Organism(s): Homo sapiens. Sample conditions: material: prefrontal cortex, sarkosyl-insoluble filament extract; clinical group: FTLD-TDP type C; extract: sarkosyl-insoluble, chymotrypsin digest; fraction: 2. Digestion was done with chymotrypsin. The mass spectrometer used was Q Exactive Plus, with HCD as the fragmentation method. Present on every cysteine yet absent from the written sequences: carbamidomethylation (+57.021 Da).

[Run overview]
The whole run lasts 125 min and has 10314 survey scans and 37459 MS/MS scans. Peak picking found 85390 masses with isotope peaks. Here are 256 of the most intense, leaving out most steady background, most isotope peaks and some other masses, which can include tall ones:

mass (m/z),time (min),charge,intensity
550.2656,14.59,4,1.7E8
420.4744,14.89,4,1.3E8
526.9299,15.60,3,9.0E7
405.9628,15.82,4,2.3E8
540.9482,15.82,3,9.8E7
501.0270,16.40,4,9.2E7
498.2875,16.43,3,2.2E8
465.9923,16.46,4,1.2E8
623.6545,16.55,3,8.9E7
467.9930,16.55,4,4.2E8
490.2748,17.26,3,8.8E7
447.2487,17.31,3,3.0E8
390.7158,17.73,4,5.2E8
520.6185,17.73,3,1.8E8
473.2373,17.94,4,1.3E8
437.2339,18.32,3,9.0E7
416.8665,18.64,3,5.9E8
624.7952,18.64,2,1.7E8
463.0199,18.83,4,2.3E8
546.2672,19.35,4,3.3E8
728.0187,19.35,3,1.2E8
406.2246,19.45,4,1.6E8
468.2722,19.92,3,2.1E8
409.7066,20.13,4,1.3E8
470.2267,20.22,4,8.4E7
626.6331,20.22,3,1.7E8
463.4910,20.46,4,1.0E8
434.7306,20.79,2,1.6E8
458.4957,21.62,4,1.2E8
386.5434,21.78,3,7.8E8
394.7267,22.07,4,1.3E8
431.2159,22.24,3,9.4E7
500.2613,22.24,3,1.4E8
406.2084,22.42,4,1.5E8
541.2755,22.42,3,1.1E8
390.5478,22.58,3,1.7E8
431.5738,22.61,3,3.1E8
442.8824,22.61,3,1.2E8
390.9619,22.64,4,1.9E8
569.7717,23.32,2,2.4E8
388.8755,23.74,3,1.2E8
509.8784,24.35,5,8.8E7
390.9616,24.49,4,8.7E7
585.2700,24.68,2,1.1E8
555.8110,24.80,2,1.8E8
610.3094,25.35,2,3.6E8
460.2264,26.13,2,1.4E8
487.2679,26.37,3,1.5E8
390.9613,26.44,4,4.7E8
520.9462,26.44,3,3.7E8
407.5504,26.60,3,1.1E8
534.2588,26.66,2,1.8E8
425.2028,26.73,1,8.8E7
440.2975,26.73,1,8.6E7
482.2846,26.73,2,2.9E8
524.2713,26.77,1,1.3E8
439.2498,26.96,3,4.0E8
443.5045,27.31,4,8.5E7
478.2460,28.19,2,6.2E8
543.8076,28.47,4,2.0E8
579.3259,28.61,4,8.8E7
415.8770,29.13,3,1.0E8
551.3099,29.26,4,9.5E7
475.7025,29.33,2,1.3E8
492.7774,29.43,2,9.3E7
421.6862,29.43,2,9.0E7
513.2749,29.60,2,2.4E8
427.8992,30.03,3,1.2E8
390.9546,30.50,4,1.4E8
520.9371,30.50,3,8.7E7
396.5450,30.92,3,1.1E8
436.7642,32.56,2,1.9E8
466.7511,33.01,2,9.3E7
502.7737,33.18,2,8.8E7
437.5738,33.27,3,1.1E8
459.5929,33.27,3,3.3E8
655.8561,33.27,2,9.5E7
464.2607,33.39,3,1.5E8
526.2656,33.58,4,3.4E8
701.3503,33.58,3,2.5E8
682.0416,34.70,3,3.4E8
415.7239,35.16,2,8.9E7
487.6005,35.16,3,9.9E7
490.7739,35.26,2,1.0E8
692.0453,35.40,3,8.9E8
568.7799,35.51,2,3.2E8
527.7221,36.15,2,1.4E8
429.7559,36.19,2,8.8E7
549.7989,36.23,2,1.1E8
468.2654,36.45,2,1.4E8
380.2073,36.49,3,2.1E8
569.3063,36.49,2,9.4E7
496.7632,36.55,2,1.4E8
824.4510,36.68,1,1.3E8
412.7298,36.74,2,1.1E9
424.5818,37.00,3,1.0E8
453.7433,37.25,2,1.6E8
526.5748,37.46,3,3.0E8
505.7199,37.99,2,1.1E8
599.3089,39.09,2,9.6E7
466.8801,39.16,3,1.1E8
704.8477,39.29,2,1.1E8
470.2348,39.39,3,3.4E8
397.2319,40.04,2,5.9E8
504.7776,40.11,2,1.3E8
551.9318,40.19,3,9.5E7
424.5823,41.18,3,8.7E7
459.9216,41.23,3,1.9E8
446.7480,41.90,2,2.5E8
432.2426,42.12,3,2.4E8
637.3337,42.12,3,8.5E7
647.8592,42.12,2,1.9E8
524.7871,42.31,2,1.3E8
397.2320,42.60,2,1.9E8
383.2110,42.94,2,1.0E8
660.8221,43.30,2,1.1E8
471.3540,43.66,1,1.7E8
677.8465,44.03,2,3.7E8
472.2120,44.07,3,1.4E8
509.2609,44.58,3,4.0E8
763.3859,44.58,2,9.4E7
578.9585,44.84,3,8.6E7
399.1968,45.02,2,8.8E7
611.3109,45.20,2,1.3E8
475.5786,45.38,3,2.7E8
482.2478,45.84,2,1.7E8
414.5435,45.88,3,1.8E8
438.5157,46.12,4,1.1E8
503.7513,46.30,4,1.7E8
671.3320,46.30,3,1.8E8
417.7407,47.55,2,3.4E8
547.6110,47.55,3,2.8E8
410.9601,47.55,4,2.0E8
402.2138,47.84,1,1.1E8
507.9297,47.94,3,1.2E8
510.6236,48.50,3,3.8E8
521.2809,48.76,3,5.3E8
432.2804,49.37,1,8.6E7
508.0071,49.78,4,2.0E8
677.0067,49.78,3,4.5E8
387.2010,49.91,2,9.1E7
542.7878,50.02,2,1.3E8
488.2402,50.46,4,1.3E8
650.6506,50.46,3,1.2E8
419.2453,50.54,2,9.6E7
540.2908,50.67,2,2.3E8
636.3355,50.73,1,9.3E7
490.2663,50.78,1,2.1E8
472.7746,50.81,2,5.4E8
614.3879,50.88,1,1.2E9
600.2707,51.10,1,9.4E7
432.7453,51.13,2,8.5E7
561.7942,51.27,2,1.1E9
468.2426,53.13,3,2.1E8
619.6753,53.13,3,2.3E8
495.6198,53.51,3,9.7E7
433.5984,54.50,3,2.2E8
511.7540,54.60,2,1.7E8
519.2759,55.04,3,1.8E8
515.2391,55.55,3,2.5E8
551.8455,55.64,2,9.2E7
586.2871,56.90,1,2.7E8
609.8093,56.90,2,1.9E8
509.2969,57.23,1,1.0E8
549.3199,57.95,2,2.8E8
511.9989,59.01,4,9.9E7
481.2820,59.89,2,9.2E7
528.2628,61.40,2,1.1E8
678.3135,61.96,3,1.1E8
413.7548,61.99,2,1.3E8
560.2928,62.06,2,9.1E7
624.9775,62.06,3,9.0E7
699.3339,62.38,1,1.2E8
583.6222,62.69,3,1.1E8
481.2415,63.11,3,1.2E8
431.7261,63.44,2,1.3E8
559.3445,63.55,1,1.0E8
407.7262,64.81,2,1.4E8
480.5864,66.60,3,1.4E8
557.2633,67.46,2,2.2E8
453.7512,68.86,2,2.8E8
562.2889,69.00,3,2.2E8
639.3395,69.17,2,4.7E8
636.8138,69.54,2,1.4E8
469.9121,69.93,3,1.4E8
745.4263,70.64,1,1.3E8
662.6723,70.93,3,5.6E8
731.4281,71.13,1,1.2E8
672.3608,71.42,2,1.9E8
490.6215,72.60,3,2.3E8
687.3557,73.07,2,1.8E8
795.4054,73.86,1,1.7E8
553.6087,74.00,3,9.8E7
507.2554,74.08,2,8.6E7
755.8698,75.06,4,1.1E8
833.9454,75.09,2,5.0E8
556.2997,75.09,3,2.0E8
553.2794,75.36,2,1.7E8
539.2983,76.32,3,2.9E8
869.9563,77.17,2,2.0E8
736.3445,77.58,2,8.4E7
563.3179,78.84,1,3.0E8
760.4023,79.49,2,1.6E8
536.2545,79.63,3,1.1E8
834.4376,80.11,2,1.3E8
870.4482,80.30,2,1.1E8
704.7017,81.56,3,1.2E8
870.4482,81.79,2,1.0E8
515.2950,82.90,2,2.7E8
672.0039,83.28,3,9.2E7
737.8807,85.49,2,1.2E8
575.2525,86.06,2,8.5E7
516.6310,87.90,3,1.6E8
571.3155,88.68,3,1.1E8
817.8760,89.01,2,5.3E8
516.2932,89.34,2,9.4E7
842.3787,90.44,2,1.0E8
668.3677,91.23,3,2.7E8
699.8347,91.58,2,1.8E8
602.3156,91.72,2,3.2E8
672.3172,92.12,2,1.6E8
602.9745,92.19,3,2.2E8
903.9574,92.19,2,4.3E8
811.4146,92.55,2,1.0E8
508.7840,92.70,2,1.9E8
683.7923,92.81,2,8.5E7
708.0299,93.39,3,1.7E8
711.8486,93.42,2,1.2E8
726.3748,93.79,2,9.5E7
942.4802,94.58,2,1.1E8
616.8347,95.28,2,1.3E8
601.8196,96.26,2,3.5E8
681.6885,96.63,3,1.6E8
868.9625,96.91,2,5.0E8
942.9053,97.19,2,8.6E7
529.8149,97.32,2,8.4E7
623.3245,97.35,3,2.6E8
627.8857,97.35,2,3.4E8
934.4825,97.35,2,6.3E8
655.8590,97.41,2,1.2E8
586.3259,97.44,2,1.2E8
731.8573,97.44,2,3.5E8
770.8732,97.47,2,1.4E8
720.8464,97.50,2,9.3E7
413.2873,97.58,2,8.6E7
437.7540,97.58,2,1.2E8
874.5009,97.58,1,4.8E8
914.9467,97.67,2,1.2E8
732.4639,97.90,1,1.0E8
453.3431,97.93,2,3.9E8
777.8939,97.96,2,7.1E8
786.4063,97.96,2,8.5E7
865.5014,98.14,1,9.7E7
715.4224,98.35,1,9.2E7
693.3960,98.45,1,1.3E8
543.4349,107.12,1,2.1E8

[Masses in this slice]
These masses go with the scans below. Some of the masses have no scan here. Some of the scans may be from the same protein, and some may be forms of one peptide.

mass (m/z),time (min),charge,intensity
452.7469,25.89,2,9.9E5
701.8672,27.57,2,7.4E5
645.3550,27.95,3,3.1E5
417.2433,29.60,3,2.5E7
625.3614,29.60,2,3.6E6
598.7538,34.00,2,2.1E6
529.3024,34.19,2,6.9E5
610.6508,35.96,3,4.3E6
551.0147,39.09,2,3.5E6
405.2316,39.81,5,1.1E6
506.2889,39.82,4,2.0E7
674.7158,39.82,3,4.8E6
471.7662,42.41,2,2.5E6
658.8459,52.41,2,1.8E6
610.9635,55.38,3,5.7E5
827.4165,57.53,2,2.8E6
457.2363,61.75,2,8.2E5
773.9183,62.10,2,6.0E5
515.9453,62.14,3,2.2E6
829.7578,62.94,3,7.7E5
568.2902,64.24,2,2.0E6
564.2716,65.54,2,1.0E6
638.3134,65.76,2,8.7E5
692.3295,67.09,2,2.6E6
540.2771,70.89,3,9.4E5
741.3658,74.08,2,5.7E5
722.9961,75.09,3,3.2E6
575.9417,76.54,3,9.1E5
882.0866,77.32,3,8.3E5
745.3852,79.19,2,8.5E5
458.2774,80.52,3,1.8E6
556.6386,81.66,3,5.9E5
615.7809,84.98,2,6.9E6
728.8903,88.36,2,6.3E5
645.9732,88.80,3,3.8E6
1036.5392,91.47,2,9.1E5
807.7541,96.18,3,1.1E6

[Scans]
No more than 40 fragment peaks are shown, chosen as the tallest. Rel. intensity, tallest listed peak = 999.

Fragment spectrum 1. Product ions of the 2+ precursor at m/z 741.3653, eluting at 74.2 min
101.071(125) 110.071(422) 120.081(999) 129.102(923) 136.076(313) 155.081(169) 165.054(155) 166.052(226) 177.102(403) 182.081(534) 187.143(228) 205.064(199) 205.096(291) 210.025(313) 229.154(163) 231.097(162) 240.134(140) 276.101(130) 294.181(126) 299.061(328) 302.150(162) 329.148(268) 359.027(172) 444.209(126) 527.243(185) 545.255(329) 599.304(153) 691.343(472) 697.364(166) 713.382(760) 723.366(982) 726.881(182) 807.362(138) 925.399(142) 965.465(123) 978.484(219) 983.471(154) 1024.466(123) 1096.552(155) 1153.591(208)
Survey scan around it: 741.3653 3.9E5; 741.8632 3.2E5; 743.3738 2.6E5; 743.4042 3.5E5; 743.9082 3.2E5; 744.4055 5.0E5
Interpreted peaks:
182.081: y1+ +Y
329.148: y2+ +F
155.081: b2+ +GP
983.471: b9+
1096.552: b10+ +I
1153.591: b11+ +G
965.465: b9-H2O+
101.071: Q immonium
120.081: F immonium
136.076: Y immonium
Sequences that fit:
  GPLKDNEQTIGFY (prob. 90%)
Source protein: Mitogen-activated protein kinase kinase kinase 5 (MAP3K5, Q99683)

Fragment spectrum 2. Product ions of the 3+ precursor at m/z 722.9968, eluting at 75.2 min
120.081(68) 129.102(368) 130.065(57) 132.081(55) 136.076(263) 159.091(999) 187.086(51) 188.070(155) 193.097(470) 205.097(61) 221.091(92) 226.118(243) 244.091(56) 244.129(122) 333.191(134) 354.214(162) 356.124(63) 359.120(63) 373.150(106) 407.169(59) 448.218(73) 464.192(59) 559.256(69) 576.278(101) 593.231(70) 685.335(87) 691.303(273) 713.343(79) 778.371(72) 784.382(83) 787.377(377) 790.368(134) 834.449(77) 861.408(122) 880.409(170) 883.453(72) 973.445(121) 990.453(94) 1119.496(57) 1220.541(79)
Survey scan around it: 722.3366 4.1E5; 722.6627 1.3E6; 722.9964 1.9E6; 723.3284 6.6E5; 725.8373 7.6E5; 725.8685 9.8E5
Interpreted peaks:
205.097: y1+ +W
333.191: y2+ +K
448.218: y3+ +D
576.278: y4+ +Q
691.303: y5+ +D
790.368: y6+ +V
861.408: y7+ +A
990.453: y8+ +E
1119.496: y9+ +E
1220.541: y10+ +T
787.377: y13++ +PQK
880.409: y15++ +GE
973.445: y16++ +W
221.091: b2+ +GY
407.169: b3+ +W
464.192: b4+ +G
593.231: b5+ +E
187.086: y1-H2O+
778.371: y13-H2O++
193.097: a2+
226.118: int(PQ)
244.091: int(DQ)
244.129: int(DK)
354.214: int(PQK)
359.120: int(DQD)
373.150: int(WGE)
713.343: int(PQKTEE)
136.076: Y immonium
159.091: W immonium
Sequences that fit:
  GYWGEPQKTEEAVDQDKW selected as M+1 (prob. 99%)
Source protein: Medium-chain acyl-CoA ligase ACSF2, mitochondrial (ACSF2, Q96CM8)

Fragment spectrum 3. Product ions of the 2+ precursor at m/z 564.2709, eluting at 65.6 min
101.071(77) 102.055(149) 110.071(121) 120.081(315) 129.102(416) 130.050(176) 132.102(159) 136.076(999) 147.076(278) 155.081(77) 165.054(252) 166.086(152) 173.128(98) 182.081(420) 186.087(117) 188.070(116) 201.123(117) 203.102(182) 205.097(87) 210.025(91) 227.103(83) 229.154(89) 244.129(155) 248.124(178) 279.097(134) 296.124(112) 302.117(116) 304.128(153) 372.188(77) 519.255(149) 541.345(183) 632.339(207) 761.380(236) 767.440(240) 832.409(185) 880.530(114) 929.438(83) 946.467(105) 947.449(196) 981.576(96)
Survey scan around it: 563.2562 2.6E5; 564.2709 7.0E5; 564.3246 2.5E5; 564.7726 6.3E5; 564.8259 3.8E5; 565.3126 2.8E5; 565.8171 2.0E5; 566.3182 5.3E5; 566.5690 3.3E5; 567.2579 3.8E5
Interpreted peaks:
182.081: y1+ +Y
296.124: y2+ +N
372.188: b4+
519.255: b5+ +F
632.339: b6+ +L
761.380: b7+ +E
946.467: b9+ +AN
279.097: y2-NH3+
929.438: b9-NH3+
186.087: int(AN)
102.055: E immonium
120.081: F immonium
136.076: Y immonium
Sequences that fit:
  KAGDFLEANY (prob. 90%)

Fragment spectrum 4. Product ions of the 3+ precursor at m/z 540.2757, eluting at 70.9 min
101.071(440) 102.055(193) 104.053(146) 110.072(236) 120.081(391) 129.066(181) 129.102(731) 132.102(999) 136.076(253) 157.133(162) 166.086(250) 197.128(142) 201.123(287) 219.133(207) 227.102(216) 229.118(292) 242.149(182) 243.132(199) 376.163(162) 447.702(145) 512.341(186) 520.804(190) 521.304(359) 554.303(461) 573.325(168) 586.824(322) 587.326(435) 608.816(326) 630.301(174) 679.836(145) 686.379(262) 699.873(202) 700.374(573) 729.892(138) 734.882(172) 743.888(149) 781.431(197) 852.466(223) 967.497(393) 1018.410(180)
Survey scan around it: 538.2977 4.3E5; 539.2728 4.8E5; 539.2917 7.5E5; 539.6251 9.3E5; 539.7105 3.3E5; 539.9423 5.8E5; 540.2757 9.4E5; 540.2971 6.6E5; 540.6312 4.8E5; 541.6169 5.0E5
Interpreted peaks:
132.102: y1+ +L
376.163: b3+ +KSC
1018.410: b9+
630.301: b11++ +KL
679.836: b12++ +V
242.149: y2-H2O+
243.132: y2-NH3+
101.071: Q immonium
102.055: E immonium
Sequences that fit:
  KSCPETDAEKLVQL selected as M+1 (prob. 90%)
Source protein: Peroxisomal carnitine O-octanoyltransferase (CROT, Q9UKG9)

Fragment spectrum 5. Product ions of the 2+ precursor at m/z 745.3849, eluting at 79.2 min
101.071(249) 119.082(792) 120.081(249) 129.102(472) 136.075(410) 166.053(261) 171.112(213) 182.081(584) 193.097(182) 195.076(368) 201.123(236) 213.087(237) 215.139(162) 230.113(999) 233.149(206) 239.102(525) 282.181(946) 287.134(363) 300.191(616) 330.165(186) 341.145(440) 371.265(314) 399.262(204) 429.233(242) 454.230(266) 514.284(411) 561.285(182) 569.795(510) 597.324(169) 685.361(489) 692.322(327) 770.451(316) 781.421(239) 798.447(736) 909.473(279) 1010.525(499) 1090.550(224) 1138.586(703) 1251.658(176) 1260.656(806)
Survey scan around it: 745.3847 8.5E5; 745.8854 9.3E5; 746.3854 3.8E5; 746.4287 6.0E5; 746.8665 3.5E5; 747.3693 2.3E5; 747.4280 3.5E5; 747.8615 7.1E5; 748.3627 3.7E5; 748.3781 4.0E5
Interpreted peaks:
182.081: y1+ +Y
239.102: y2+ +G
692.322: y6+
1090.550: y9+ +ERI
1260.656: y11+ +GL
230.113: b2+ +TQ
287.134: b3+ +G
685.361: b6+ +LER
798.447: b7+ +I
1010.525: b9+ +PD
1138.586: b10+ +Q
569.795: b10++
1251.658: b11+ +L
213.087: b2-NH3+
781.421: b7-NH3+
561.285: b10-NH3++
770.451: a7+
171.112: int(GL)
341.145: int(PDQ)
454.230: int(IPDQ)
101.071: Q immonium
136.075: Y immonium
Sequences that fit:
  TQGLERIPDQLGY (prob. 99%)
Source protein: Ragulator complex protein LAMTOR4 (LAMTOR4, Q0VGL1)

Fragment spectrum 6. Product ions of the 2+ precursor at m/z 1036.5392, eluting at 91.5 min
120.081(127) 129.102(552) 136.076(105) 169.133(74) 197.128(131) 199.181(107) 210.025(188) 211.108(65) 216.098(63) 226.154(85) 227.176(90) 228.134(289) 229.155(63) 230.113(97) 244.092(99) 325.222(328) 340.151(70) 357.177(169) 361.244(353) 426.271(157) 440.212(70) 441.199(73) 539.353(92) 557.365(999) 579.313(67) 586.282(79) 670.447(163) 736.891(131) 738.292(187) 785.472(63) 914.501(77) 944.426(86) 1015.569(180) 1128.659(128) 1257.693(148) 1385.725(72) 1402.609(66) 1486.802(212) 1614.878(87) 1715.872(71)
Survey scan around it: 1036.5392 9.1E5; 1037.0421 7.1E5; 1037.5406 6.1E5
Interpreted peaks:
361.244: y3+ +KTL
557.365: y5+ +PV
670.447: y6+ +I
785.472: y7+ +D
914.501: y8+ +E
1015.569: y9+ +T
1128.659: y10+ +I
1257.693: y11+ +E
1385.725: y12+ +Q
1486.802: y13+ +T
1614.878: y14+ +Q
228.134: b2+ +LN
357.177: b3+ +E
586.282: b5+ +TQ
944.426: b8+ +TQE
1402.609: b12+
539.353: y5-H2O+
211.108: b2-NH3+
340.151: b3-NH3+
440.212: b4-H2O+
441.199: b4-NH3+
169.133: int(PV-CO)
197.128: int(PV)
216.098: int(NE-CO)
230.113: int(TQ)
244.092: int(NE)
325.222: int(PVK)
426.271: int(PVKT)
Sequences that fit:
  LNETQTQEITEDIPVKTL (prob. 99%)
Source protein: Isoleucine--tRNA ligase, cytoplasmic (IARS1, P41252)

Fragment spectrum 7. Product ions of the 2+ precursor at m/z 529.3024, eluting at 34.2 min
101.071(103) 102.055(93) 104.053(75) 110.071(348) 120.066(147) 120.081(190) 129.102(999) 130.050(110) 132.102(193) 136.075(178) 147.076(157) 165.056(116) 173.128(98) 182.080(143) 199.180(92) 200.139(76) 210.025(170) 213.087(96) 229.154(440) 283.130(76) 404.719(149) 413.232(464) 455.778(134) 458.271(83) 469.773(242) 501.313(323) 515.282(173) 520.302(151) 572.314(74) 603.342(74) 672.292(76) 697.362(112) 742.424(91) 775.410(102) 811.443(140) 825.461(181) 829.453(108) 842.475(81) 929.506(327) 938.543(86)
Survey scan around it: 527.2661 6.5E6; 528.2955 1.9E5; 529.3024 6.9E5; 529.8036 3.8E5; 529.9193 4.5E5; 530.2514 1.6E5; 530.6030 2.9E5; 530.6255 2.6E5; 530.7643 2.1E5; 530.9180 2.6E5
Interpreted peaks:
120.066: y1+ +T
842.475: y7+
929.506: y8+ +S
825.461: b7+
413.232: b7++
938.543: b8+ +L
469.773: b8++
102.055: y1-H2O+
404.719: b7-NH3++
520.302: p-H2O++
101.071: Q immonium
Sequences that fit:
  KSQRLPDLT (prob. 99%)
Source protein: Medium-chain acyl-CoA ligase ACSF2, mitochondrial (ACSF2, Q96CM8)

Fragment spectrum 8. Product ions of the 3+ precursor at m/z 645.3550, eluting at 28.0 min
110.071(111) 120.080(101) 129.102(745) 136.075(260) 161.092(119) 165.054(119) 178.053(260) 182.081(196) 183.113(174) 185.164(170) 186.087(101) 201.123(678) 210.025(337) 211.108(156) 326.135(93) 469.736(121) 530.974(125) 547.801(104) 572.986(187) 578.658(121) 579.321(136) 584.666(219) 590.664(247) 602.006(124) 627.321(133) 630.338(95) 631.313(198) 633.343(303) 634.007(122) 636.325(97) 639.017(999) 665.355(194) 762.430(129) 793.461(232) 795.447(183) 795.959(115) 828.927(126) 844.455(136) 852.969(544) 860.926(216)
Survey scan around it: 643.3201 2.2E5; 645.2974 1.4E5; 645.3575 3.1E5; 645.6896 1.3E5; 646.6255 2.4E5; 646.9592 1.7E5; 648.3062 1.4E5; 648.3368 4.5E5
Interpreted peaks:
182.081: y1+ +Y
665.355: y6+
793.461: y7+ +K
795.447: y14++
852.969: y15++ +D
602.006: y16+++ +V
844.455: y15-NH3++
211.108: b2-H2O+
326.135: b3-H2O+
469.736: b8-H2O++
201.123: a2+
639.017: p-H2O+++
186.087: int(GQ)
136.075: Y immonium
Sequences that fit:
  EVDAQRKEAIKAKVGQY selected as M+1 (prob. 90%)
Source protein: Serine/threonine-protein kinase ULK3 (ULK3, Q6PHR2)

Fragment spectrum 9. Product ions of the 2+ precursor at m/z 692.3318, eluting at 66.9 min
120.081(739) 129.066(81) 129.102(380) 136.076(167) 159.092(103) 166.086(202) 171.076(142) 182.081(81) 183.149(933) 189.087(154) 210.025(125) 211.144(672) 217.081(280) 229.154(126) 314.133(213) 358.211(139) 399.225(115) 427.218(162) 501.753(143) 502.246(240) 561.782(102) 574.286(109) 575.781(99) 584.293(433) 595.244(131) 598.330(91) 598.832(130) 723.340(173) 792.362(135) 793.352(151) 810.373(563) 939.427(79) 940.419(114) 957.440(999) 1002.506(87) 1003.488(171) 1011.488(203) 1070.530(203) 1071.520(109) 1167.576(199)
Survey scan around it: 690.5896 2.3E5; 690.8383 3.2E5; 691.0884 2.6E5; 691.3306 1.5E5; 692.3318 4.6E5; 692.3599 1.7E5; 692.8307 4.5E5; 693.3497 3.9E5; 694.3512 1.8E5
Interpreted peaks:
166.086: y1+ +F
595.244: y7+
723.340: y8+ +K
810.373: y9+ +S
957.440: y10+ +F
1070.530: y11+ +L
1167.576: y12+ +P
584.293: y12++
217.081: b2+ +TD
314.133: b3+ +P
427.218: b4+ +L
574.286: b5+ +F
792.362: y9-H2O+
793.352: y9-NH3+
939.427: y10-H2O+
940.419: y10-NH3+
575.781: y12-NH3++
189.087: a2+
399.225: a4+
183.149: int(PL-CO)
211.144: int(PL)
358.211: int(PLF)
120.081: F immonium
Sequences that fit:
  TDPLFSKSGGGGNF (prob. 99%)
Source protein: Peroxisomal carnitine O-octanoyltransferase (CROT, Q9UKG9)

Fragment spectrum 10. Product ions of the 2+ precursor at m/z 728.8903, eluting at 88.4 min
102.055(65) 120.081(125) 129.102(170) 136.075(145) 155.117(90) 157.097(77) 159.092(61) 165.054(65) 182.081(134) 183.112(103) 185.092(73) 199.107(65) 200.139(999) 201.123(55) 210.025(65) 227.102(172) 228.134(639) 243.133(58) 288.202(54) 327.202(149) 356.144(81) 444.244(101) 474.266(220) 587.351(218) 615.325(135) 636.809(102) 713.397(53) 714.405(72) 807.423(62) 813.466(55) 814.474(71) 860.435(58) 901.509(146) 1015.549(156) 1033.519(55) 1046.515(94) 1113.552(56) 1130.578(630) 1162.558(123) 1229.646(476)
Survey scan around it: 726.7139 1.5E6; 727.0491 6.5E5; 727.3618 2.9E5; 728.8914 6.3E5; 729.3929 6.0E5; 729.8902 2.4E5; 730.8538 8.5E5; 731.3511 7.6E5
Interpreted peaks:
288.202: y2+ +RL
474.266: y4+ +GE
587.351: y5+ +L
814.474: y7+ +NI
901.509: y8+ +S
1015.549: y9+ +N
1130.578: y10+ +N(deam)
1229.646: y11+ +V
615.325: y11++
228.134: b2+ +NI
327.202: b3+ +V
1113.552: y10-NH3+
200.139: a2+
102.055: E immonium
Sequences that fit:
  NIVN(deam)NSNILGERL (prob. 98%)
Source protein: Medium-chain acyl-CoA ligase ACSF2, mitochondrial (ACSF2, Q96CM8)

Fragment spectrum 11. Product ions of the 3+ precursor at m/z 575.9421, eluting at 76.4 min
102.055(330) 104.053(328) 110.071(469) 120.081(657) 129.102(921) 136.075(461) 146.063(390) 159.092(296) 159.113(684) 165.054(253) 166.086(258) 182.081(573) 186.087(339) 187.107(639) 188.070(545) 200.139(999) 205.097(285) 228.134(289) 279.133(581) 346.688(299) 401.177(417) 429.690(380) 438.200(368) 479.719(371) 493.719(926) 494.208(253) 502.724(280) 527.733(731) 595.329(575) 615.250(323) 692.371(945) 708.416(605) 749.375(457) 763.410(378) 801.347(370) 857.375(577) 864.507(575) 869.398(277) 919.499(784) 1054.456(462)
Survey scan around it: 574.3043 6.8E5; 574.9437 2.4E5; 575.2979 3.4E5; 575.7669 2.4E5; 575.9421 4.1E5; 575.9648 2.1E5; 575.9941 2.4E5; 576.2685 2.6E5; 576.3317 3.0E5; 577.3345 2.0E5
Interpreted peaks:
166.086: y1+ +F
869.398: y7+
146.063: a1+
102.055: E immonium
104.053: M immonium
120.081: F immonium
Sequences that fit:
  (ac)-MENQLAKSTEERTF (prob. 60%)
Source protein: Peroxisomal carnitine O-octanoyltransferase (CROT, Q9UKG9), if the peptide is right

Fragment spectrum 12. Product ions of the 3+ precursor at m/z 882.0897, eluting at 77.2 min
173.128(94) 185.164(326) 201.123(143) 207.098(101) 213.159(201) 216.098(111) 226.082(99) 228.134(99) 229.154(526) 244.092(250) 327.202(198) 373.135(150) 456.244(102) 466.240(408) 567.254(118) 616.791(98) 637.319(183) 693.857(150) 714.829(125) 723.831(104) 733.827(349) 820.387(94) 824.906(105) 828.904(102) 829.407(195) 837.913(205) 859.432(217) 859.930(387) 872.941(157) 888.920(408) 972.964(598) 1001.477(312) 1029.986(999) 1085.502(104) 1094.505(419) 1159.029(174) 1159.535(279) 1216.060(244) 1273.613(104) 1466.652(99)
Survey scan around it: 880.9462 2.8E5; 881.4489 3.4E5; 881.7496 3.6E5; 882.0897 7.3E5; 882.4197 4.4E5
Interpreted peaks:
466.240: y4+
888.920: y16++
972.964: y18++ +PA
1001.477: y19++ +G
1029.986: y20++ +G
1094.505: y21++ +E
1159.029: y22++ +E
1216.060: y23++ +N
213.159: b2+ +VL
327.202: b3+ +N
456.244: b4+ +E
1085.502: y21-H2O++
185.164: a2+
173.128: int(SL-CO)
201.123: int(SL)
216.098: int(NE-CO)
226.082: int(NE-H2O)
228.134: int(LN)
244.092: int(NE)
373.135: int(NEE)
1159.535: y22++ isotope
Sequences that fit:
  VLNEEGGPAPVCSLEAERGPDGRSF selected as M+1 (prob. 90%)
Source protein: Vacuolar protein sorting-associated protein 18 homolog (VPS18, Q9P253)

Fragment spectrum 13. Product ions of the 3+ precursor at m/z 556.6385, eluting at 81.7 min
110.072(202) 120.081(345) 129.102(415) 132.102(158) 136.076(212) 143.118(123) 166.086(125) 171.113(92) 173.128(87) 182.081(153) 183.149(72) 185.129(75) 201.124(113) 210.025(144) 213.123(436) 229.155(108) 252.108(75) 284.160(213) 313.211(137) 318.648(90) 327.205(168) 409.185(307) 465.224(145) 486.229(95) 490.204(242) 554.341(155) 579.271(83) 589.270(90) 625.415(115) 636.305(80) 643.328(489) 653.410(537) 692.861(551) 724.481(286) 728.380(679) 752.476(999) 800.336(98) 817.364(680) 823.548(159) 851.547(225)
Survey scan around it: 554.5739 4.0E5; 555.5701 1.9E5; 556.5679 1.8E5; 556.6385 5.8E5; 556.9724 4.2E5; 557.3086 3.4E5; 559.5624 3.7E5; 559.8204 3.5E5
Interpreted peaks:
182.081: y1+ +Y
490.204: y4+ +HNG
589.270: y5+ +V
817.364: y7+ +PM
409.185: y7++
554.341: b5+
653.410: b6+ +V
327.205: b6++
752.476: b7+ +V
851.547: b8+ +V
800.336: y7-NH3+
625.415: a6+
724.481: a7+
823.548: a8+
252.108: int(HN)
465.224: int(PMVH)
579.271: int(PMVHN)
110.072: H immonium
136.076: Y immonium
Sequences that fit:
  LRVQGVVVPMVHNGY (prob. 99%)
Source protein: Peroxisomal carnitine O-octanoyltransferase (CROT, Q9UKG9)

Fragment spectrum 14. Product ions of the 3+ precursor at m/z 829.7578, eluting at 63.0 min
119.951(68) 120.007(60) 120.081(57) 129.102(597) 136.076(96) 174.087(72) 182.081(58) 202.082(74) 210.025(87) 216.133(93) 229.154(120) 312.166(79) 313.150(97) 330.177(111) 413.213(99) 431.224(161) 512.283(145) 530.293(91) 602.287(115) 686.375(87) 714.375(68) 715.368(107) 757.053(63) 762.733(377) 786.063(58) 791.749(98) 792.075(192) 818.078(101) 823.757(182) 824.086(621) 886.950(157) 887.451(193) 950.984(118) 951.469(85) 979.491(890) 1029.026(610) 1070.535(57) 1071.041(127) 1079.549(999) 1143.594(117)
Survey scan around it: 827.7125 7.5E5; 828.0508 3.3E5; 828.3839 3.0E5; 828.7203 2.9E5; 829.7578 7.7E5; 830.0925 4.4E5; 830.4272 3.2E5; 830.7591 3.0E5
Interpreted peaks:
714.375: y6+
886.950: y15++
950.984: y16++ +Q
979.491: y17++ +G
1029.026: y18++ +V
1079.549: y19++ +T
1143.594: y20++ +K
762.733: y20+++
791.749: y21+++ +S
202.082: b2+ +NS
330.177: b3+ +K
431.224: b4+ +T
530.293: b5+ +V
715.368: b7+ +GQ
887.451: b16++
1070.535: y19-H2O++
1071.041: y19-NH3++
312.166: b3-H2O+
313.150: b3-NH3+
413.213: b4-H2O+
512.283: b5-H2O+
174.087: a2+
823.757: p-H2O+++
824.086: p-NH3+++
216.133: int(SK)
Sequences that fit:
  NSKTVGQCLETTAQRVPEREAL (prob. 90%)
Source protein: Medium-chain acyl-CoA ligase ACSF2, mitochondrial (ACSF2, Q96CM8)

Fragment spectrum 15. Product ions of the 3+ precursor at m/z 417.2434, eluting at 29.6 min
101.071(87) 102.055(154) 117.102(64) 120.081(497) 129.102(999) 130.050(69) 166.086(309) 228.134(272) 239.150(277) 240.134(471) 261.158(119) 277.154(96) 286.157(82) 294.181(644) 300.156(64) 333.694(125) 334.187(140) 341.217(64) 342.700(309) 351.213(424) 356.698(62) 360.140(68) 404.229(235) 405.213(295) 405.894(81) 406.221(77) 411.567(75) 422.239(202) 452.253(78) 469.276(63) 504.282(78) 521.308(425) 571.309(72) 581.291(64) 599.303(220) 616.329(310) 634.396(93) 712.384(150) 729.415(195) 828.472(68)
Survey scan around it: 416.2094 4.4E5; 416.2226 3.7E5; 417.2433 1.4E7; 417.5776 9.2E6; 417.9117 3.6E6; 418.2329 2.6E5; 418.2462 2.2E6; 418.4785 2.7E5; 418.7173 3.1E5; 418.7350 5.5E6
Interpreted peaks:
166.086: y1+ +F
294.181: y2+ +K
422.239: y3+ +Q
521.308: y4+ +V
261.158: y4++
634.396: y5+ +I
129.102: b2++ +KK
616.329: b5+ +TEE
729.415: b6+ +I
277.154: y2-NH3+
404.229: y3-H2O+
405.213: y3-NH3+
504.282: y4-NH3+
341.217: b3-NH3+
469.276: b4-H2O+
599.303: b5-NH3+
300.156: b5-NH3++
712.384: b6-NH3+
356.698: b6-NH3++
411.567: p-NH3+++
228.134: int(VQ)
360.140: int(TEE)
101.071: Q immonium
102.055: E immonium
120.081: F immonium
Sequences that fit:
  KKTEEIVQKF (prob. 99%)
Source protein: Peroxisomal carnitine O-octanoyltransferase (CROT, Q9UKG9)

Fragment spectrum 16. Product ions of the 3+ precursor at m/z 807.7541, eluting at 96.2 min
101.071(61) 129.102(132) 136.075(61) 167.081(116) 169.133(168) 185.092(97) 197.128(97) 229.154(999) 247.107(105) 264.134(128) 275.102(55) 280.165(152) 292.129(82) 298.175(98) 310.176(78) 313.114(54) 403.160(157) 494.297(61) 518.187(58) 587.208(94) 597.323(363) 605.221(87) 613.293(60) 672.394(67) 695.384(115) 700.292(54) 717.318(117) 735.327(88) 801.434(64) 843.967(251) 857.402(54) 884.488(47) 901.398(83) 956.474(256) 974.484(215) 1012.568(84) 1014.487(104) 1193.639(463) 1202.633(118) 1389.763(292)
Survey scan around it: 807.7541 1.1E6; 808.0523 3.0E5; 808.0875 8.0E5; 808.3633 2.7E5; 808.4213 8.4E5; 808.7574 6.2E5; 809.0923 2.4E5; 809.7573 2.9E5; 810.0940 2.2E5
Interpreted peaks:
310.176: y2+ +KY
1193.639: y10+
597.323: y10++
1389.763: y12+ +PV
695.384: y12++
843.967: y15++ +PSL
292.129: b2+ +QY
735.327: b6+
275.102: b2-NH3+
403.160: b3-NH3+
518.187: b4-NH3+
605.221: b5-NH3+
717.318: b6-H2O+
901.398: b8-H2O+
1014.487: b9-H2O+
101.071: a1+
264.134: a2+
167.081: int(PS-H2O)
169.133: int(PV-CO)
185.092: int(PS)
197.128: int(PV)
280.165: int(SLP-H2O)
298.175: int(SLP)
494.297: int(PSLPV)
136.075: Y immonium
Sequences that fit:
  QYQDSLPSLPVPSLEESLKKY (prob. 90%)
Source protein: Peroxisomal carnitine O-octanoyltransferase (CROT, Q9UKG9)

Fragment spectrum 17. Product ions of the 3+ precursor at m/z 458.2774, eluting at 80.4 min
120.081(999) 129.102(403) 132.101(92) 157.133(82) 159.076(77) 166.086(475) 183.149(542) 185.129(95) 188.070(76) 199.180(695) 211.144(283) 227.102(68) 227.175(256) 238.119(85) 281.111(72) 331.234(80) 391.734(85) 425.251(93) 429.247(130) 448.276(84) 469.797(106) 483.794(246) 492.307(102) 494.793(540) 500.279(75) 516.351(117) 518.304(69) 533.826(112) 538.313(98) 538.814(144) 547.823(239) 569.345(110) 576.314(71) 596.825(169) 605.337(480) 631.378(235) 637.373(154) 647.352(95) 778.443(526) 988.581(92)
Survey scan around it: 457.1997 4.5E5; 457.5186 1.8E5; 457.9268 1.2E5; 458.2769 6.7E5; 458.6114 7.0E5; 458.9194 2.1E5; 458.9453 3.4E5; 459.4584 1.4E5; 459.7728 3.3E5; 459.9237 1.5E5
Interpreted peaks:
132.101: y1+ +L
331.234: y3+ +KA
516.351: y5+ +GK
631.378: y6+ +N(deam)
778.443: y7+ +F
988.581: y9+ +PI
494.793: y9++
538.313: y10++ +S
227.175: b2+ +IL
185.129: y2-H2O+
199.180: a2+
159.076: int(AS)
183.149: int(PI-CO)
211.144: int(PI)
429.247: int(N(deam)GKK)
120.081: F immonium
Sequences that fit:
  ILASPIFN(deam)GKKAL (prob. 99%)
Source protein: Medium-chain acyl-CoA ligase ACSF2, mitochondrial (ACSF2, Q96CM8)

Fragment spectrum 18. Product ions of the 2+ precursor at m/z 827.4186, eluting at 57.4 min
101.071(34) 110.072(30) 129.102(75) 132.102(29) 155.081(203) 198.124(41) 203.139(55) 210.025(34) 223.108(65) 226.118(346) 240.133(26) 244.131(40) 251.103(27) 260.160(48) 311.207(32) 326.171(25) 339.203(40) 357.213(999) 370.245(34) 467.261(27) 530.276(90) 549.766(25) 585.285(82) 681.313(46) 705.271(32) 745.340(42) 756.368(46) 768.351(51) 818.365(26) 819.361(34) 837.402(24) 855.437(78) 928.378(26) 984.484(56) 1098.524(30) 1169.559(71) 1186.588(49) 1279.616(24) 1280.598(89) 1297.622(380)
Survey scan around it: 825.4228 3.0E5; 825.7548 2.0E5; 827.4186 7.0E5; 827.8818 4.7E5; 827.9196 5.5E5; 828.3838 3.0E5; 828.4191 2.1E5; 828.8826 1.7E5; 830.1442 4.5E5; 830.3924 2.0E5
Interpreted peaks:
132.102: y1+ +L
203.139: y2+ +A
260.160: y3+ +G
357.213: y4+ +P
370.245: b3+ +KQI
530.276: b4+ +C
756.368: b6+ +PE
855.437: b7+ +V
984.484: b8+ +E
1098.524: b9+ +N
549.766: b9++
1169.559: b10+ +A
585.285: b10++
1297.622: b11+ +Q
339.203: y4-H2O+
240.133: b2-NH3+
1279.616: b11-H2O+
1280.598: b11-NH3+
155.081: int(PG)
198.124: int(QP-CO)
226.118: int(QP)
326.171: int(PEV)
101.071: Q immonium
Sequences that fit:
  KQICPEVENAQPGAL (prob. 99%)
Source protein: Medium-chain acyl-CoA ligase ACSF2, mitochondrial (ACSF2, Q96CM8)

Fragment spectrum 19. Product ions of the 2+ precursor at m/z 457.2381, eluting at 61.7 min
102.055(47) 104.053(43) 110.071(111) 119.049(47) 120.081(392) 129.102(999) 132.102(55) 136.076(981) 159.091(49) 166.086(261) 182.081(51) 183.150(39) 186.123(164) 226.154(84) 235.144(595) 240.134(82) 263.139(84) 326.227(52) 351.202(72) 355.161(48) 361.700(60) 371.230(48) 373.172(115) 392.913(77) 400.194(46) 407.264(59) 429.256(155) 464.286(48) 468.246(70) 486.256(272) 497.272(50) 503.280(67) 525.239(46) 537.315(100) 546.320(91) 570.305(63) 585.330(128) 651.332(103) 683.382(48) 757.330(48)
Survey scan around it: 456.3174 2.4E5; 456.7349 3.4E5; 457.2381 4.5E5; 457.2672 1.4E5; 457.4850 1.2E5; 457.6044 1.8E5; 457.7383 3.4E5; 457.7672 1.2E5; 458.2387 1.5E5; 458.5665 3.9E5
Interpreted peaks: nothing assigned
Sequences that fit: no confident match

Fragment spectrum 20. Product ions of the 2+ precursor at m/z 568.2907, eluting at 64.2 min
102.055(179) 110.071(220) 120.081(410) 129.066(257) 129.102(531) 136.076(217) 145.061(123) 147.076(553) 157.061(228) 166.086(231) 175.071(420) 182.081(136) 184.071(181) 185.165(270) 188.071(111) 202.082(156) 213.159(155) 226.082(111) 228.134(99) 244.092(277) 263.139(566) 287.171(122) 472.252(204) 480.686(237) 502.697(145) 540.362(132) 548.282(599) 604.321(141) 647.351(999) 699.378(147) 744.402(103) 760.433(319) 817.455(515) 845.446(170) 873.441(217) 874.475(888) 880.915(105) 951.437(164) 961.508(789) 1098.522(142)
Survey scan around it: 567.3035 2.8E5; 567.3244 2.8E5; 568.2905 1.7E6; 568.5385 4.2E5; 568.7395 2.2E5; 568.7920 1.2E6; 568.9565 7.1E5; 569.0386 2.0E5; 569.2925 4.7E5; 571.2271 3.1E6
Interpreted peaks:
166.086: y1+ +F
263.139: y2+ +P
548.282: y4+ +RE
647.351: y5+ +V
760.433: y6+ +L
817.455: y7+ +G
874.475: y8+ +G
961.508: y9+ +S
175.071: b2+ +SS
744.402: b8+
873.441: b9+ +E
472.252: y9-H2O++
157.061: b2-H2O+
244.092: b3-H2O+
147.076: a2+
845.446: a9+
145.061: int(SG)
184.071: int(SGG-H2O)
185.165: int(LV-CO)
202.082: int(SGG)
213.159: int(LV)
228.134: int(GGL)
102.055: E immonium
120.081: F immonium
Sequences that fit:
  SSSGGLVREPF (prob. 99%)
Source protein: SH2 domain-containing protein 5 (SH2D5, Q6ZV89)

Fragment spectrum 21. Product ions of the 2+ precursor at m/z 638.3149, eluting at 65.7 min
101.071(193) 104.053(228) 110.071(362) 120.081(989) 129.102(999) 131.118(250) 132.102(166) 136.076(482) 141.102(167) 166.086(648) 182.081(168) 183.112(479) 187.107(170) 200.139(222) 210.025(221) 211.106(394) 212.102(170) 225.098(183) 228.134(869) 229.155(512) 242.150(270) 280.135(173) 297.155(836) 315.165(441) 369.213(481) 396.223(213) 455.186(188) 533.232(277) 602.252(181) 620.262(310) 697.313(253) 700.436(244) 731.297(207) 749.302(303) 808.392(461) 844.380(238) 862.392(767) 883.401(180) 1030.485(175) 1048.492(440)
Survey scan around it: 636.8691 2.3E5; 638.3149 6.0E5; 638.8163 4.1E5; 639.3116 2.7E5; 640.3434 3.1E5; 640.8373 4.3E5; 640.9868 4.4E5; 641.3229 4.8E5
Interpreted peaks:
166.086: y1+ +F
533.232: y4+ +HTE
620.262: y5+ +S
749.302: y6+ +E
862.392: y7+ +I
1048.492: y9+ +SV
228.134: b2+ +LN
315.165: b3+ +S
602.252: y5-H2O+
731.297: y6-H2O+
844.380: y7-H2O+
1030.485: y9-H2O+
211.106: b2-NH3+
297.155: b3-H2O+
396.223: b4-H2O+
200.139: a2+
187.107: int(SV)
225.098: int(SH)
455.186: int(ESHT)
110.071: H immonium
120.081: F immonium
Sequences that fit:
  LNSVIESHTEF (prob. 99%)
Source protein: Isoleucine--tRNA ligase, cytoplasmic (IARS1, P41252)

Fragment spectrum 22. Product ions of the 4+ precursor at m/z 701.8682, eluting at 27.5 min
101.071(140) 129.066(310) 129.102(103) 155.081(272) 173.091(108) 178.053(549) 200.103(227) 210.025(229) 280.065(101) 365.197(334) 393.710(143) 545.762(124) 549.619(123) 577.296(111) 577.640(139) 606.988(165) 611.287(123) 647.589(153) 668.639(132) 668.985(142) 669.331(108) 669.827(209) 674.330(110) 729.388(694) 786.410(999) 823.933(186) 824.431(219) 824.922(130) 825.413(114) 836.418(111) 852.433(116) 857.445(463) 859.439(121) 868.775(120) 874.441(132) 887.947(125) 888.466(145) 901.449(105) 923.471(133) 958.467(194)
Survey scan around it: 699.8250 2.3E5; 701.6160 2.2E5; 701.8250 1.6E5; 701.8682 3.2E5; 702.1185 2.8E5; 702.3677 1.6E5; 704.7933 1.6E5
Interpreted peaks:
729.388: y6+
365.197: y6++
786.410: y7+ +G
393.710: y7++
857.445: y8+ +A
836.418: y17++
868.775: y27+++
129.066: b2+ +GA
200.103: b3+ +A
823.933: b18++
549.619: b18+++
852.433: b19++ +G
887.947: b20++ +A
923.471: b21++ +A
888.466: b11-NH3+
101.071: a2+
155.081: int(GP)
173.091: int(AT)
824.431: b18++ isotope
Sequences that fit:
  GAAPPPAKGSARAKEAEGGAATAGPSREQL selected as M+1 (prob. 90%)
Source protein: Vacuolar protein sorting-associated protein 18 homolog (VPS18, Q9P253)

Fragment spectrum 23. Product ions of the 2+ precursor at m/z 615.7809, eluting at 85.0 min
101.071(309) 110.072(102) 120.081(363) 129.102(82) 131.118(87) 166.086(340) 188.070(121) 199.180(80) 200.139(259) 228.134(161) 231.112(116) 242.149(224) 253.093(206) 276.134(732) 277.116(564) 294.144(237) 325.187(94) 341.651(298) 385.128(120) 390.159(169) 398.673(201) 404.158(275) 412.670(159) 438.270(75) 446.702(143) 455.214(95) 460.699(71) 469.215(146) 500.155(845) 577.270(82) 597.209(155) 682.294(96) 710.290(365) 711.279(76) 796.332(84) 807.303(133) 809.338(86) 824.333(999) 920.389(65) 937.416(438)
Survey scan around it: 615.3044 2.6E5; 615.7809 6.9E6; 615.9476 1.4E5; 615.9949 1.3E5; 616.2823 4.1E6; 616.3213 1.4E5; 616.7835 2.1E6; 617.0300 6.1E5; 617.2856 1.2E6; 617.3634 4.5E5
Interpreted peaks:
166.086: y1+ +F
294.144: y2+ +Q
385.128: b3+ +SCH
500.155: b4+ +D
597.209: b5+ +P
710.290: b6+ +I
824.333: b7+ +N
412.670: b7++
937.416: b8+ +I
469.215: b8++
276.134: y2-H2O+
277.116: y2-NH3+
807.303: b7-NH3+
404.158: b7-NH3++
920.389: b8-NH3+
460.699: b8-NH3++
682.294: a6+
200.139: int(IN-CO)
228.134: int(IN)
242.149: int(IQ)
253.093: int(HD)
325.187: int(PIN)
438.270: int(PINI)
101.071: Q immonium
110.072: H immonium
120.081: F immonium
Sequences that fit:
  SCHDPINIQF (prob. 99%)
Source protein: Medium-chain acyl-CoA ligase ACSF2, mitochondrial (ACSF2, Q96CM8)

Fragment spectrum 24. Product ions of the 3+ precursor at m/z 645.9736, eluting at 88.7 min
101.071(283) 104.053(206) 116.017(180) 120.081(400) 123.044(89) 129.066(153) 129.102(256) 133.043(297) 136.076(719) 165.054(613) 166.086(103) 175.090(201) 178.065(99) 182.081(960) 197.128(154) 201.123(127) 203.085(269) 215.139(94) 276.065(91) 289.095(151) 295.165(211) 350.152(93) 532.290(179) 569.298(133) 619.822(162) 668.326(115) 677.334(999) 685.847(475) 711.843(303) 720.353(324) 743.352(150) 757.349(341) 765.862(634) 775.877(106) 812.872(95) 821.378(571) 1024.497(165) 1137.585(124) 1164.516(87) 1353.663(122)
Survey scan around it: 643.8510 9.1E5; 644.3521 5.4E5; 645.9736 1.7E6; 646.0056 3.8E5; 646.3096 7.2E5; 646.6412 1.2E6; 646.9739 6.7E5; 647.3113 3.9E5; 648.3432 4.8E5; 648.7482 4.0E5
Interpreted peaks:
182.081: y1+ +Y
295.165: y2+ +I
203.085: b2+ +MA
350.152: b3+ +F
1024.497: b8+
1137.585: b9+ +L
569.298: b9++
619.822: b10++ +T
1353.663: b11+ +D
677.334: b11++
757.349: b12++ +C
821.378: b13++ +Q
668.326: b11-H2O++
812.872: b13-NH3++
175.090: a2+
197.128: int(LT-H2O)
215.139: int(LT)
276.065: int(DC)
289.095: int(CQ)
101.071: Q immonium
104.053: M immonium
120.081: F immonium
133.043: C(cam) immonium
136.076: Y immonium
Sequences that fit:
  MAFKDRFQLTDCQIY (prob. 99%)
Source protein: Dihydropyrimidinase-related protein 2 (DPYSL2, Q16555)

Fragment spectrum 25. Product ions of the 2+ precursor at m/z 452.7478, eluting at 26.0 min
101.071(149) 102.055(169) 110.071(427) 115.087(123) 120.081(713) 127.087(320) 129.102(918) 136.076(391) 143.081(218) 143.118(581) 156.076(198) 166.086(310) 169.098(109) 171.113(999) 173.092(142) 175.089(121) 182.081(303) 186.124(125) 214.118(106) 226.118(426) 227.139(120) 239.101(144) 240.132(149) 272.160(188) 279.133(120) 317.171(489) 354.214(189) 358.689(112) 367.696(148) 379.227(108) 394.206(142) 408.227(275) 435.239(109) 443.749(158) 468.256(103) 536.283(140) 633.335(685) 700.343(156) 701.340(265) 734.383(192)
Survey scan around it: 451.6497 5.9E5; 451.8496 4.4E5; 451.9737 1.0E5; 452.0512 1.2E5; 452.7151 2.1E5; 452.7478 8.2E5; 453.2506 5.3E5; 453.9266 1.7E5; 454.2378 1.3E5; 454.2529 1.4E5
Interpreted peaks:
166.086: y1+ +F
408.227: y3+ +KN
536.283: y4+ +Q
633.335: y5+ +P
317.171: y5++
734.383: y6+ +T
367.696: y6++
171.113: b2+ +VA
272.160: b3+ +T
358.689: y6-H2O++
394.206: y7-H2O++
143.118: a2+
173.092: int(AT)
226.118: int(PQ)
354.214: int(PQK)
468.256: int(PQKN)
101.071: Q immonium
120.081: F immonium
Sequences that fit:
  VATPQKNF (prob. 99%)
Source protein: Histidine--tRNA ligase, mitochondrial (HARS2, P49590)

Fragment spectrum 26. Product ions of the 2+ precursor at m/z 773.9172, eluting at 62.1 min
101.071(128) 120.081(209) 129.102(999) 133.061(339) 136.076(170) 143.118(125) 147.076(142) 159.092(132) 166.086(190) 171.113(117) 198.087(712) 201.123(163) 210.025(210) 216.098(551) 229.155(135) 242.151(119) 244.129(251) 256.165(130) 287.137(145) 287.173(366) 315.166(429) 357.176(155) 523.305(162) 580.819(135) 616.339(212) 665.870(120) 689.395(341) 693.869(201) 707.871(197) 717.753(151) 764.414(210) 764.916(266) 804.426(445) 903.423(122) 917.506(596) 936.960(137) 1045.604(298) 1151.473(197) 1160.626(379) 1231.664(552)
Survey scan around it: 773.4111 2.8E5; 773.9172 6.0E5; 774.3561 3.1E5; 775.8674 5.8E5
Interpreted peaks:
689.395: y6+
804.426: y7+ +D
917.506: y8+ +L
1045.604: y9+ +K
523.305: y9++
1160.626: y10+ +D
580.819: y10++
1231.664: y11+ +A
616.339: y11++
665.870: y12++ +V
216.098: b3+ +GSA
315.166: b4+ +V
707.871: b14++
198.087: b3-H2O+
287.173: a4+
764.414: p-H2O++
143.118: int(AV-CO)
171.113: int(AV)
201.123: int(SI)
242.151: int(AVA)
244.129: int(DK)
357.176: int(AVAD)
764.916: p-H2O++ isotope
Sequences that fit:
  GSAVADKLDNSRSIL selected as M+1 (prob. 99%)
Source protein: CTD nuclear envelope phosphatase 1 (CTDNEP1, O95476)

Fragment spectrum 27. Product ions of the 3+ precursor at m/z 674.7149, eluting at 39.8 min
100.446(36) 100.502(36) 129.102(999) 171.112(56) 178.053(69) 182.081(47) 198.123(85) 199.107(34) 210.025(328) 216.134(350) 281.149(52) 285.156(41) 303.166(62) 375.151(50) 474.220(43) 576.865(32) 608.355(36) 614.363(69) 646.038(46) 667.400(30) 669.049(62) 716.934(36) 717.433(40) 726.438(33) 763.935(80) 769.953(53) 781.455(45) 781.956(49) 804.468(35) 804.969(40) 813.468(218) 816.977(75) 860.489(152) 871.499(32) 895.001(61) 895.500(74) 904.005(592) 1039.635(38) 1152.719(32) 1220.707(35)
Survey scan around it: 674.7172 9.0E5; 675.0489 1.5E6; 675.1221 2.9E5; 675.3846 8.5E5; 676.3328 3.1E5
Interpreted peaks:
182.081: y1+ +Y
281.149: y2+ +V
1220.707: y11+
667.400: y12++ +I
716.934: y13++ +V
781.455: y14++ +E
816.977: y15++ +A
860.489: y16++ +S
904.005: y17++ +S
216.134: b2+ +SK
303.166: b3+ +S
871.499: b17++
895.001: y17-H2O++
895.500: y17-NH3++
198.123: b2-H2O+
199.107: b2-NH3+
285.156: b3-H2O+
375.151: int(SSAE)
717.433: y13++ isotope
781.956: y14++ isotope
Sequences that fit:
  SKSSAEVIAQARKKGTVVY (prob. 99%)
Source protein: Dihydropyrimidinase-related protein 2 (DPYSL2, Q16555)

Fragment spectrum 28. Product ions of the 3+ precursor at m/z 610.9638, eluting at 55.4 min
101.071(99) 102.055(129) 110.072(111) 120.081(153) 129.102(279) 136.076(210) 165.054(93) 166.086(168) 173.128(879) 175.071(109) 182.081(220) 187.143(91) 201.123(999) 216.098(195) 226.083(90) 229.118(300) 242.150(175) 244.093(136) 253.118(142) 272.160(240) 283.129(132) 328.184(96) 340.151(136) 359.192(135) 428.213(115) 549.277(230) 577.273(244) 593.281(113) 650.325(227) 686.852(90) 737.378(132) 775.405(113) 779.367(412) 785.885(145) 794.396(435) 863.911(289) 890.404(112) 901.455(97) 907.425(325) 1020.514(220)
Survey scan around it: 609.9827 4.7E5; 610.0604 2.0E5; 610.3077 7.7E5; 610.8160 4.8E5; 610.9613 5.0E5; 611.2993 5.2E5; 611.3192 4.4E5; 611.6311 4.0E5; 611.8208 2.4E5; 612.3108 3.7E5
Interpreted peaks:
577.273: y4+
901.455: y7+ +PNI
686.852: y11++
737.378: y12++ +T
794.396: y13++ +N
244.093: b2+ +NE
785.885: y13-NH3++
226.083: b2-H2O+
216.098: a2+
102.055: E immonium
Sequences that fit:
  NENTVRESPNITDRW (prob. 90%)
Source protein: Isoleucine--tRNA ligase, cytoplasmic (IARS1, P41252)

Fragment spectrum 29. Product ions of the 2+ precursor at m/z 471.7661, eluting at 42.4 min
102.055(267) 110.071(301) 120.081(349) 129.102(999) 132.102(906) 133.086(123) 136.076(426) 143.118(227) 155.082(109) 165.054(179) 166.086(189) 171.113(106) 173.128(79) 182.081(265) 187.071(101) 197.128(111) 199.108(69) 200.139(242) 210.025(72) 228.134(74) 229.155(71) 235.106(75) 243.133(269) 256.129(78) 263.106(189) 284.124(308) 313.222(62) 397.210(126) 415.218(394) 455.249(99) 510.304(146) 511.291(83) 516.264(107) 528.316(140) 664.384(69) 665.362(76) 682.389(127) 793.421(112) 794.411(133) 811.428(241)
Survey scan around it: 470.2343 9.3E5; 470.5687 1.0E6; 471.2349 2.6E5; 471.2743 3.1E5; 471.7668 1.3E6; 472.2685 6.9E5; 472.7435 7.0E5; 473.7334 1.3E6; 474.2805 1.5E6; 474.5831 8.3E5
Interpreted peaks:
132.102: y1+ +L
415.218: y4+ +PGE
516.264: y5+ +T
200.139: b2+ +AK
313.222: b3+ +L
528.316: b5+ +NT
682.389: b7+ +PG
811.428: b8+ +E
243.133: y2-H2O+
397.210: y4-H2O+
510.304: b5-H2O+
511.291: b5-NH3+
664.384: b7-H2O+
665.362: b7-NH3+
793.421: b8-H2O+
794.411: b8-NH3+
256.129: int(TPG)
284.124: int(PGE)
102.055: E immonium
Sequences that fit:
  AKLNTPGEL (prob. 99%)
Source protein: Medium-chain acyl-CoA ligase ACSF2, mitochondrial (ACSF2, Q96CM8)

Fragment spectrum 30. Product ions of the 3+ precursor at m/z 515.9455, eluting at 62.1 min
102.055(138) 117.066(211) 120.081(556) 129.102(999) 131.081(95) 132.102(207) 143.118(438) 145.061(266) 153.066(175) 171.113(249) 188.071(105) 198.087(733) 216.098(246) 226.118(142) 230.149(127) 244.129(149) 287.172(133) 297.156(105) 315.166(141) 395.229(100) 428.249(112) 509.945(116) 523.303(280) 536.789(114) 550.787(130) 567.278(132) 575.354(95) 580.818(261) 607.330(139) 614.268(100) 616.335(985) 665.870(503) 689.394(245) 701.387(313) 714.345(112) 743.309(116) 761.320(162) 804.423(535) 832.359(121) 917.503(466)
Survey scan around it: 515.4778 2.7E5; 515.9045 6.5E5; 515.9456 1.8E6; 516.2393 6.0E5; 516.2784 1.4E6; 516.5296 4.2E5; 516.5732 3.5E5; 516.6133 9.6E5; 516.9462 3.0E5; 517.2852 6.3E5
Interpreted peaks:
132.102: y1+ +L
575.354: y5+
689.394: y6+ +N
804.423: y7+ +D
917.503: y8+ +L
523.303: y9++ +K
580.818: y10++ +D
616.335: y11++ +A
665.870: y12++ +V
701.387: y13++ +A
145.061: b2+ +GS
216.098: b3+ +A
315.166: b4+ +V
607.330: y11-H2O++
198.087: b3-H2O+
297.156: b4-H2O+
117.066: a2+
287.172: a4+
509.945: p-H2O+++
143.118: int(AV-CO)
171.113: int(AV)
244.129: int(DK)
428.249: int(ADKL)
Sequences that fit:
  GSAVADKLDNSRSIL (prob. 99%)
Source protein: CTD nuclear envelope phosphatase 1 (CTDNEP1, O95476)
Probably co-isolated: ETRMNEAFGDTKF (3+, m/z 515.90): y3+ 395.229, y5+ 567.278, y6+ 714.345, b6+ 761.320, b7+ 832.359

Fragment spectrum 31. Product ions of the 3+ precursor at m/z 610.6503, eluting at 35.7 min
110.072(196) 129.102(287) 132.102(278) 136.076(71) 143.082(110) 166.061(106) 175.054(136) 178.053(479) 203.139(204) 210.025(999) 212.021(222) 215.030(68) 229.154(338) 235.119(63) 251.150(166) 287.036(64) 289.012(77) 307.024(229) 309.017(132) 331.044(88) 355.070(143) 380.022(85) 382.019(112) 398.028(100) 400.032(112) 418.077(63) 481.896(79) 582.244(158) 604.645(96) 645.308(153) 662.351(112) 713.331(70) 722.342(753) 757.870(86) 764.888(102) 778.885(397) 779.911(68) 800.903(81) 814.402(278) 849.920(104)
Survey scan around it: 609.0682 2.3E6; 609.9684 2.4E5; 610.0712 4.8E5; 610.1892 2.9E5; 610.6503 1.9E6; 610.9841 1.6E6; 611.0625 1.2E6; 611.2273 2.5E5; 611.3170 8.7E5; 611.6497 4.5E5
Interpreted peaks:
132.102: y1+ +L
203.139: y2+ +A
251.150: b2+ +IH
645.308: b11++
722.342: b13++ +PG
778.885: b14++ +I
814.402: b15++ +A
849.920: b16++ +A
713.331: b13-H2O++
604.645: p-H2O+++
110.072: H immonium
Sequences that fit:
  IHKKCHSEPDGPGIAAL (prob. 90%)
Source protein: Peroxisomal carnitine O-octanoyltransferase (CROT, Q9UKG9)

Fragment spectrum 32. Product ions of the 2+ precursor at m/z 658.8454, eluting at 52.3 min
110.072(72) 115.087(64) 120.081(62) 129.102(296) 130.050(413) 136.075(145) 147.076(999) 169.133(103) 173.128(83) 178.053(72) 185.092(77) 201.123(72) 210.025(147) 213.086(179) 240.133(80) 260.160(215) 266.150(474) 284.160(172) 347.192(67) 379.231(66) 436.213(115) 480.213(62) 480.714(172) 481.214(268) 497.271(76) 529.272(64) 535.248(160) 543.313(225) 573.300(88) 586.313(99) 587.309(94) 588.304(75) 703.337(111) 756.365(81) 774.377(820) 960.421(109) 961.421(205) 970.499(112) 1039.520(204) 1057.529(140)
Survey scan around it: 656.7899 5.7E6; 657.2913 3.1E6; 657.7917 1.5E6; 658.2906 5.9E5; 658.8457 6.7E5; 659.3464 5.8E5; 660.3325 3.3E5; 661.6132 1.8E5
Interpreted peaks:
147.076: y1+ +Q
260.160: y2+ +I
347.192: y3+ +S
543.313: y5+ +PV
535.248: b5+
703.337: b7+ +PA
774.377: b8+ +A
436.213: b9++ +P
970.499: b10+ +V
1057.529: b11+ +S
529.272: b11++
130.050: y1-NH3+
756.365: b8-H2O+
1039.520: b11-H2O+
173.128: int(SI-CO)
201.123: int(SI)
240.133: int(PAA)
266.150: int(PVS-H2O)
284.160: int(PVS)
136.075: Y immonium
Sequences that fit:
  GGYKEPAAPVSIQ (prob. 99%)
Source protein: LIM and SH3 domain protein 1 (LASP1, Q14847)

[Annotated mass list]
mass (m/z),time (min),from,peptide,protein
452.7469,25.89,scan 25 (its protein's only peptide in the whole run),VATPQKNF,HARS2 (rests on one peptide)
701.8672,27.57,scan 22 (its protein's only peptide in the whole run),GAAPPPAKGSARAKEAEGGAATAGPSREQL selected as M+1,VPS18 (rests on one peptide)
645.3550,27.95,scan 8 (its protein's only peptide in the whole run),EVDAQRKEAIKAKVGQY selected as M+1,ULK3 (rests on one peptide)
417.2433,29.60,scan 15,KKTEEIVQKF,CROT
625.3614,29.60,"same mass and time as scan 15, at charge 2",KKTEEIVQKF,CROT
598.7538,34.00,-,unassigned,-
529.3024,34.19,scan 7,KSQRLPDLT,ACSF2
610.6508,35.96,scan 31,IHKKCHSEPDGPGIAAL,CROT
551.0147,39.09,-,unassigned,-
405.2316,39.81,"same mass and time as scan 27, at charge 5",SKSSAEVIAQARKKGTVVY,DPYSL2
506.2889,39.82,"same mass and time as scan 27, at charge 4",SKSSAEVIAQARKKGTVVY,DPYSL2
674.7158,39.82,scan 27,SKSSAEVIAQARKKGTVVY,DPYSL2
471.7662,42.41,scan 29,AKLNTPGEL,ACSF2
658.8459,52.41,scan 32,GGYKEPAAPVSIQ,LASP1
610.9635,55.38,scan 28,NENTVRESPNITDRW,IARS1
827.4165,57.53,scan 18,KQICPEVENAQPGAL,ACSF2
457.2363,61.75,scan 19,unassigned,-
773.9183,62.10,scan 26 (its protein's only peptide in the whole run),GSAVADKLDNSRSIL selected as M+1,CTDNEP1 (rests on one peptide)
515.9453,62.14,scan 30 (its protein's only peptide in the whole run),GSAVADKLDNSRSIL,CTDNEP1 (rests on one peptide)
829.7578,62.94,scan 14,NSKTVGQCLETTAQRVPEREAL,ACSF2
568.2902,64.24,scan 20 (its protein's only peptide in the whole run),SSSGGLVREPF,SH2D5 (rests on one peptide)
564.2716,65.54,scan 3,KAGDFLEANY,-
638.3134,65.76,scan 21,LNSVIESHTEF,IARS1
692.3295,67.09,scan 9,TDPLFSKSGGGGNF,CROT
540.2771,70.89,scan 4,KSCPETDAEKLVQL selected as M+1,CROT
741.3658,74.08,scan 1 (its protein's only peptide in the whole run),GPLKDNEQTIGFY,MAP3K5 (rests on one peptide)
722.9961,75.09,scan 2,GYWGEPQKTEEAVDQDKW selected as M+1,ACSF2
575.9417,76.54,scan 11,(ac)-MENQLAKSTEERTF (uncertain),"CROT, if the peptide is right"
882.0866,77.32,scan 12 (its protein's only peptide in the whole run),VLNEEGGPAPVCSLEAERGPDGRSF selected as M+1,VPS18 (rests on one peptide)
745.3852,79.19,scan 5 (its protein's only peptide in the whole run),TQGLERIPDQLGY,LAMTOR4 (rests on one peptide)
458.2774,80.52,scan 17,ILASPIFN(deam)GKKAL,ACSF2
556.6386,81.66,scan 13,LRVQGVVVPMVHNGY,CROT
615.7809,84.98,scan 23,SCHDPINIQF,ACSF2
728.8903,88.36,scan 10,NIVN(deam)NSNILGERL,ACSF2
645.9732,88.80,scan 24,MAFKDRFQLTDCQIY,DPYSL2
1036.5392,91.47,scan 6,LNETQTQEITEDIPVKTL,IARS1
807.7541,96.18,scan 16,QYQDSLPSLPVPSLEESLKKY,CROT

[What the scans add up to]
- Scans 2, 7, 10, 14, 17, 18, 23 and 29: 8 peptides of Medium-chain acyl-CoA ligase ACSF2, mitochondrial (ACSF2, Q96CM8). These scans cover residues 70-91, 191-214, 253-262, 279-291, 330-342, 453-461 and 471-488 of its 615 residues.
- Scans 4, 9, 13, 15, 16 and 31: 6 peptides of Peroxisomal carnitine O-octanoyltransferase (CROT, Q9UKG9). These scans cover residues 15-35, 49-58, 224-240, 526-539, 549-563 and 582-595 of its 612 residues. Scan 11 may belong here too.
- Scans 6, 21 and 28: 3 peptides of Isoleucine--tRNA ligase, cytoplasmic (IARS1, P41252). These scans cover residues 681-695, 1022-1032 and 1229-1246 of its 1262 residues.
- Scans 12 and 22: 2 peptides of Vacuolar protein sorting-associated protein 18 homolog (VPS18, Q9P253). These scans cover residues 195-219 and 903-932 of its 973 residues.
- Scans 24 and 27: 2 peptides of Dihydropyrimidinase-related protein 2 (DPYSL2, Q16555). These scans cover residues 168-182 and 257-275 of its 572 residues.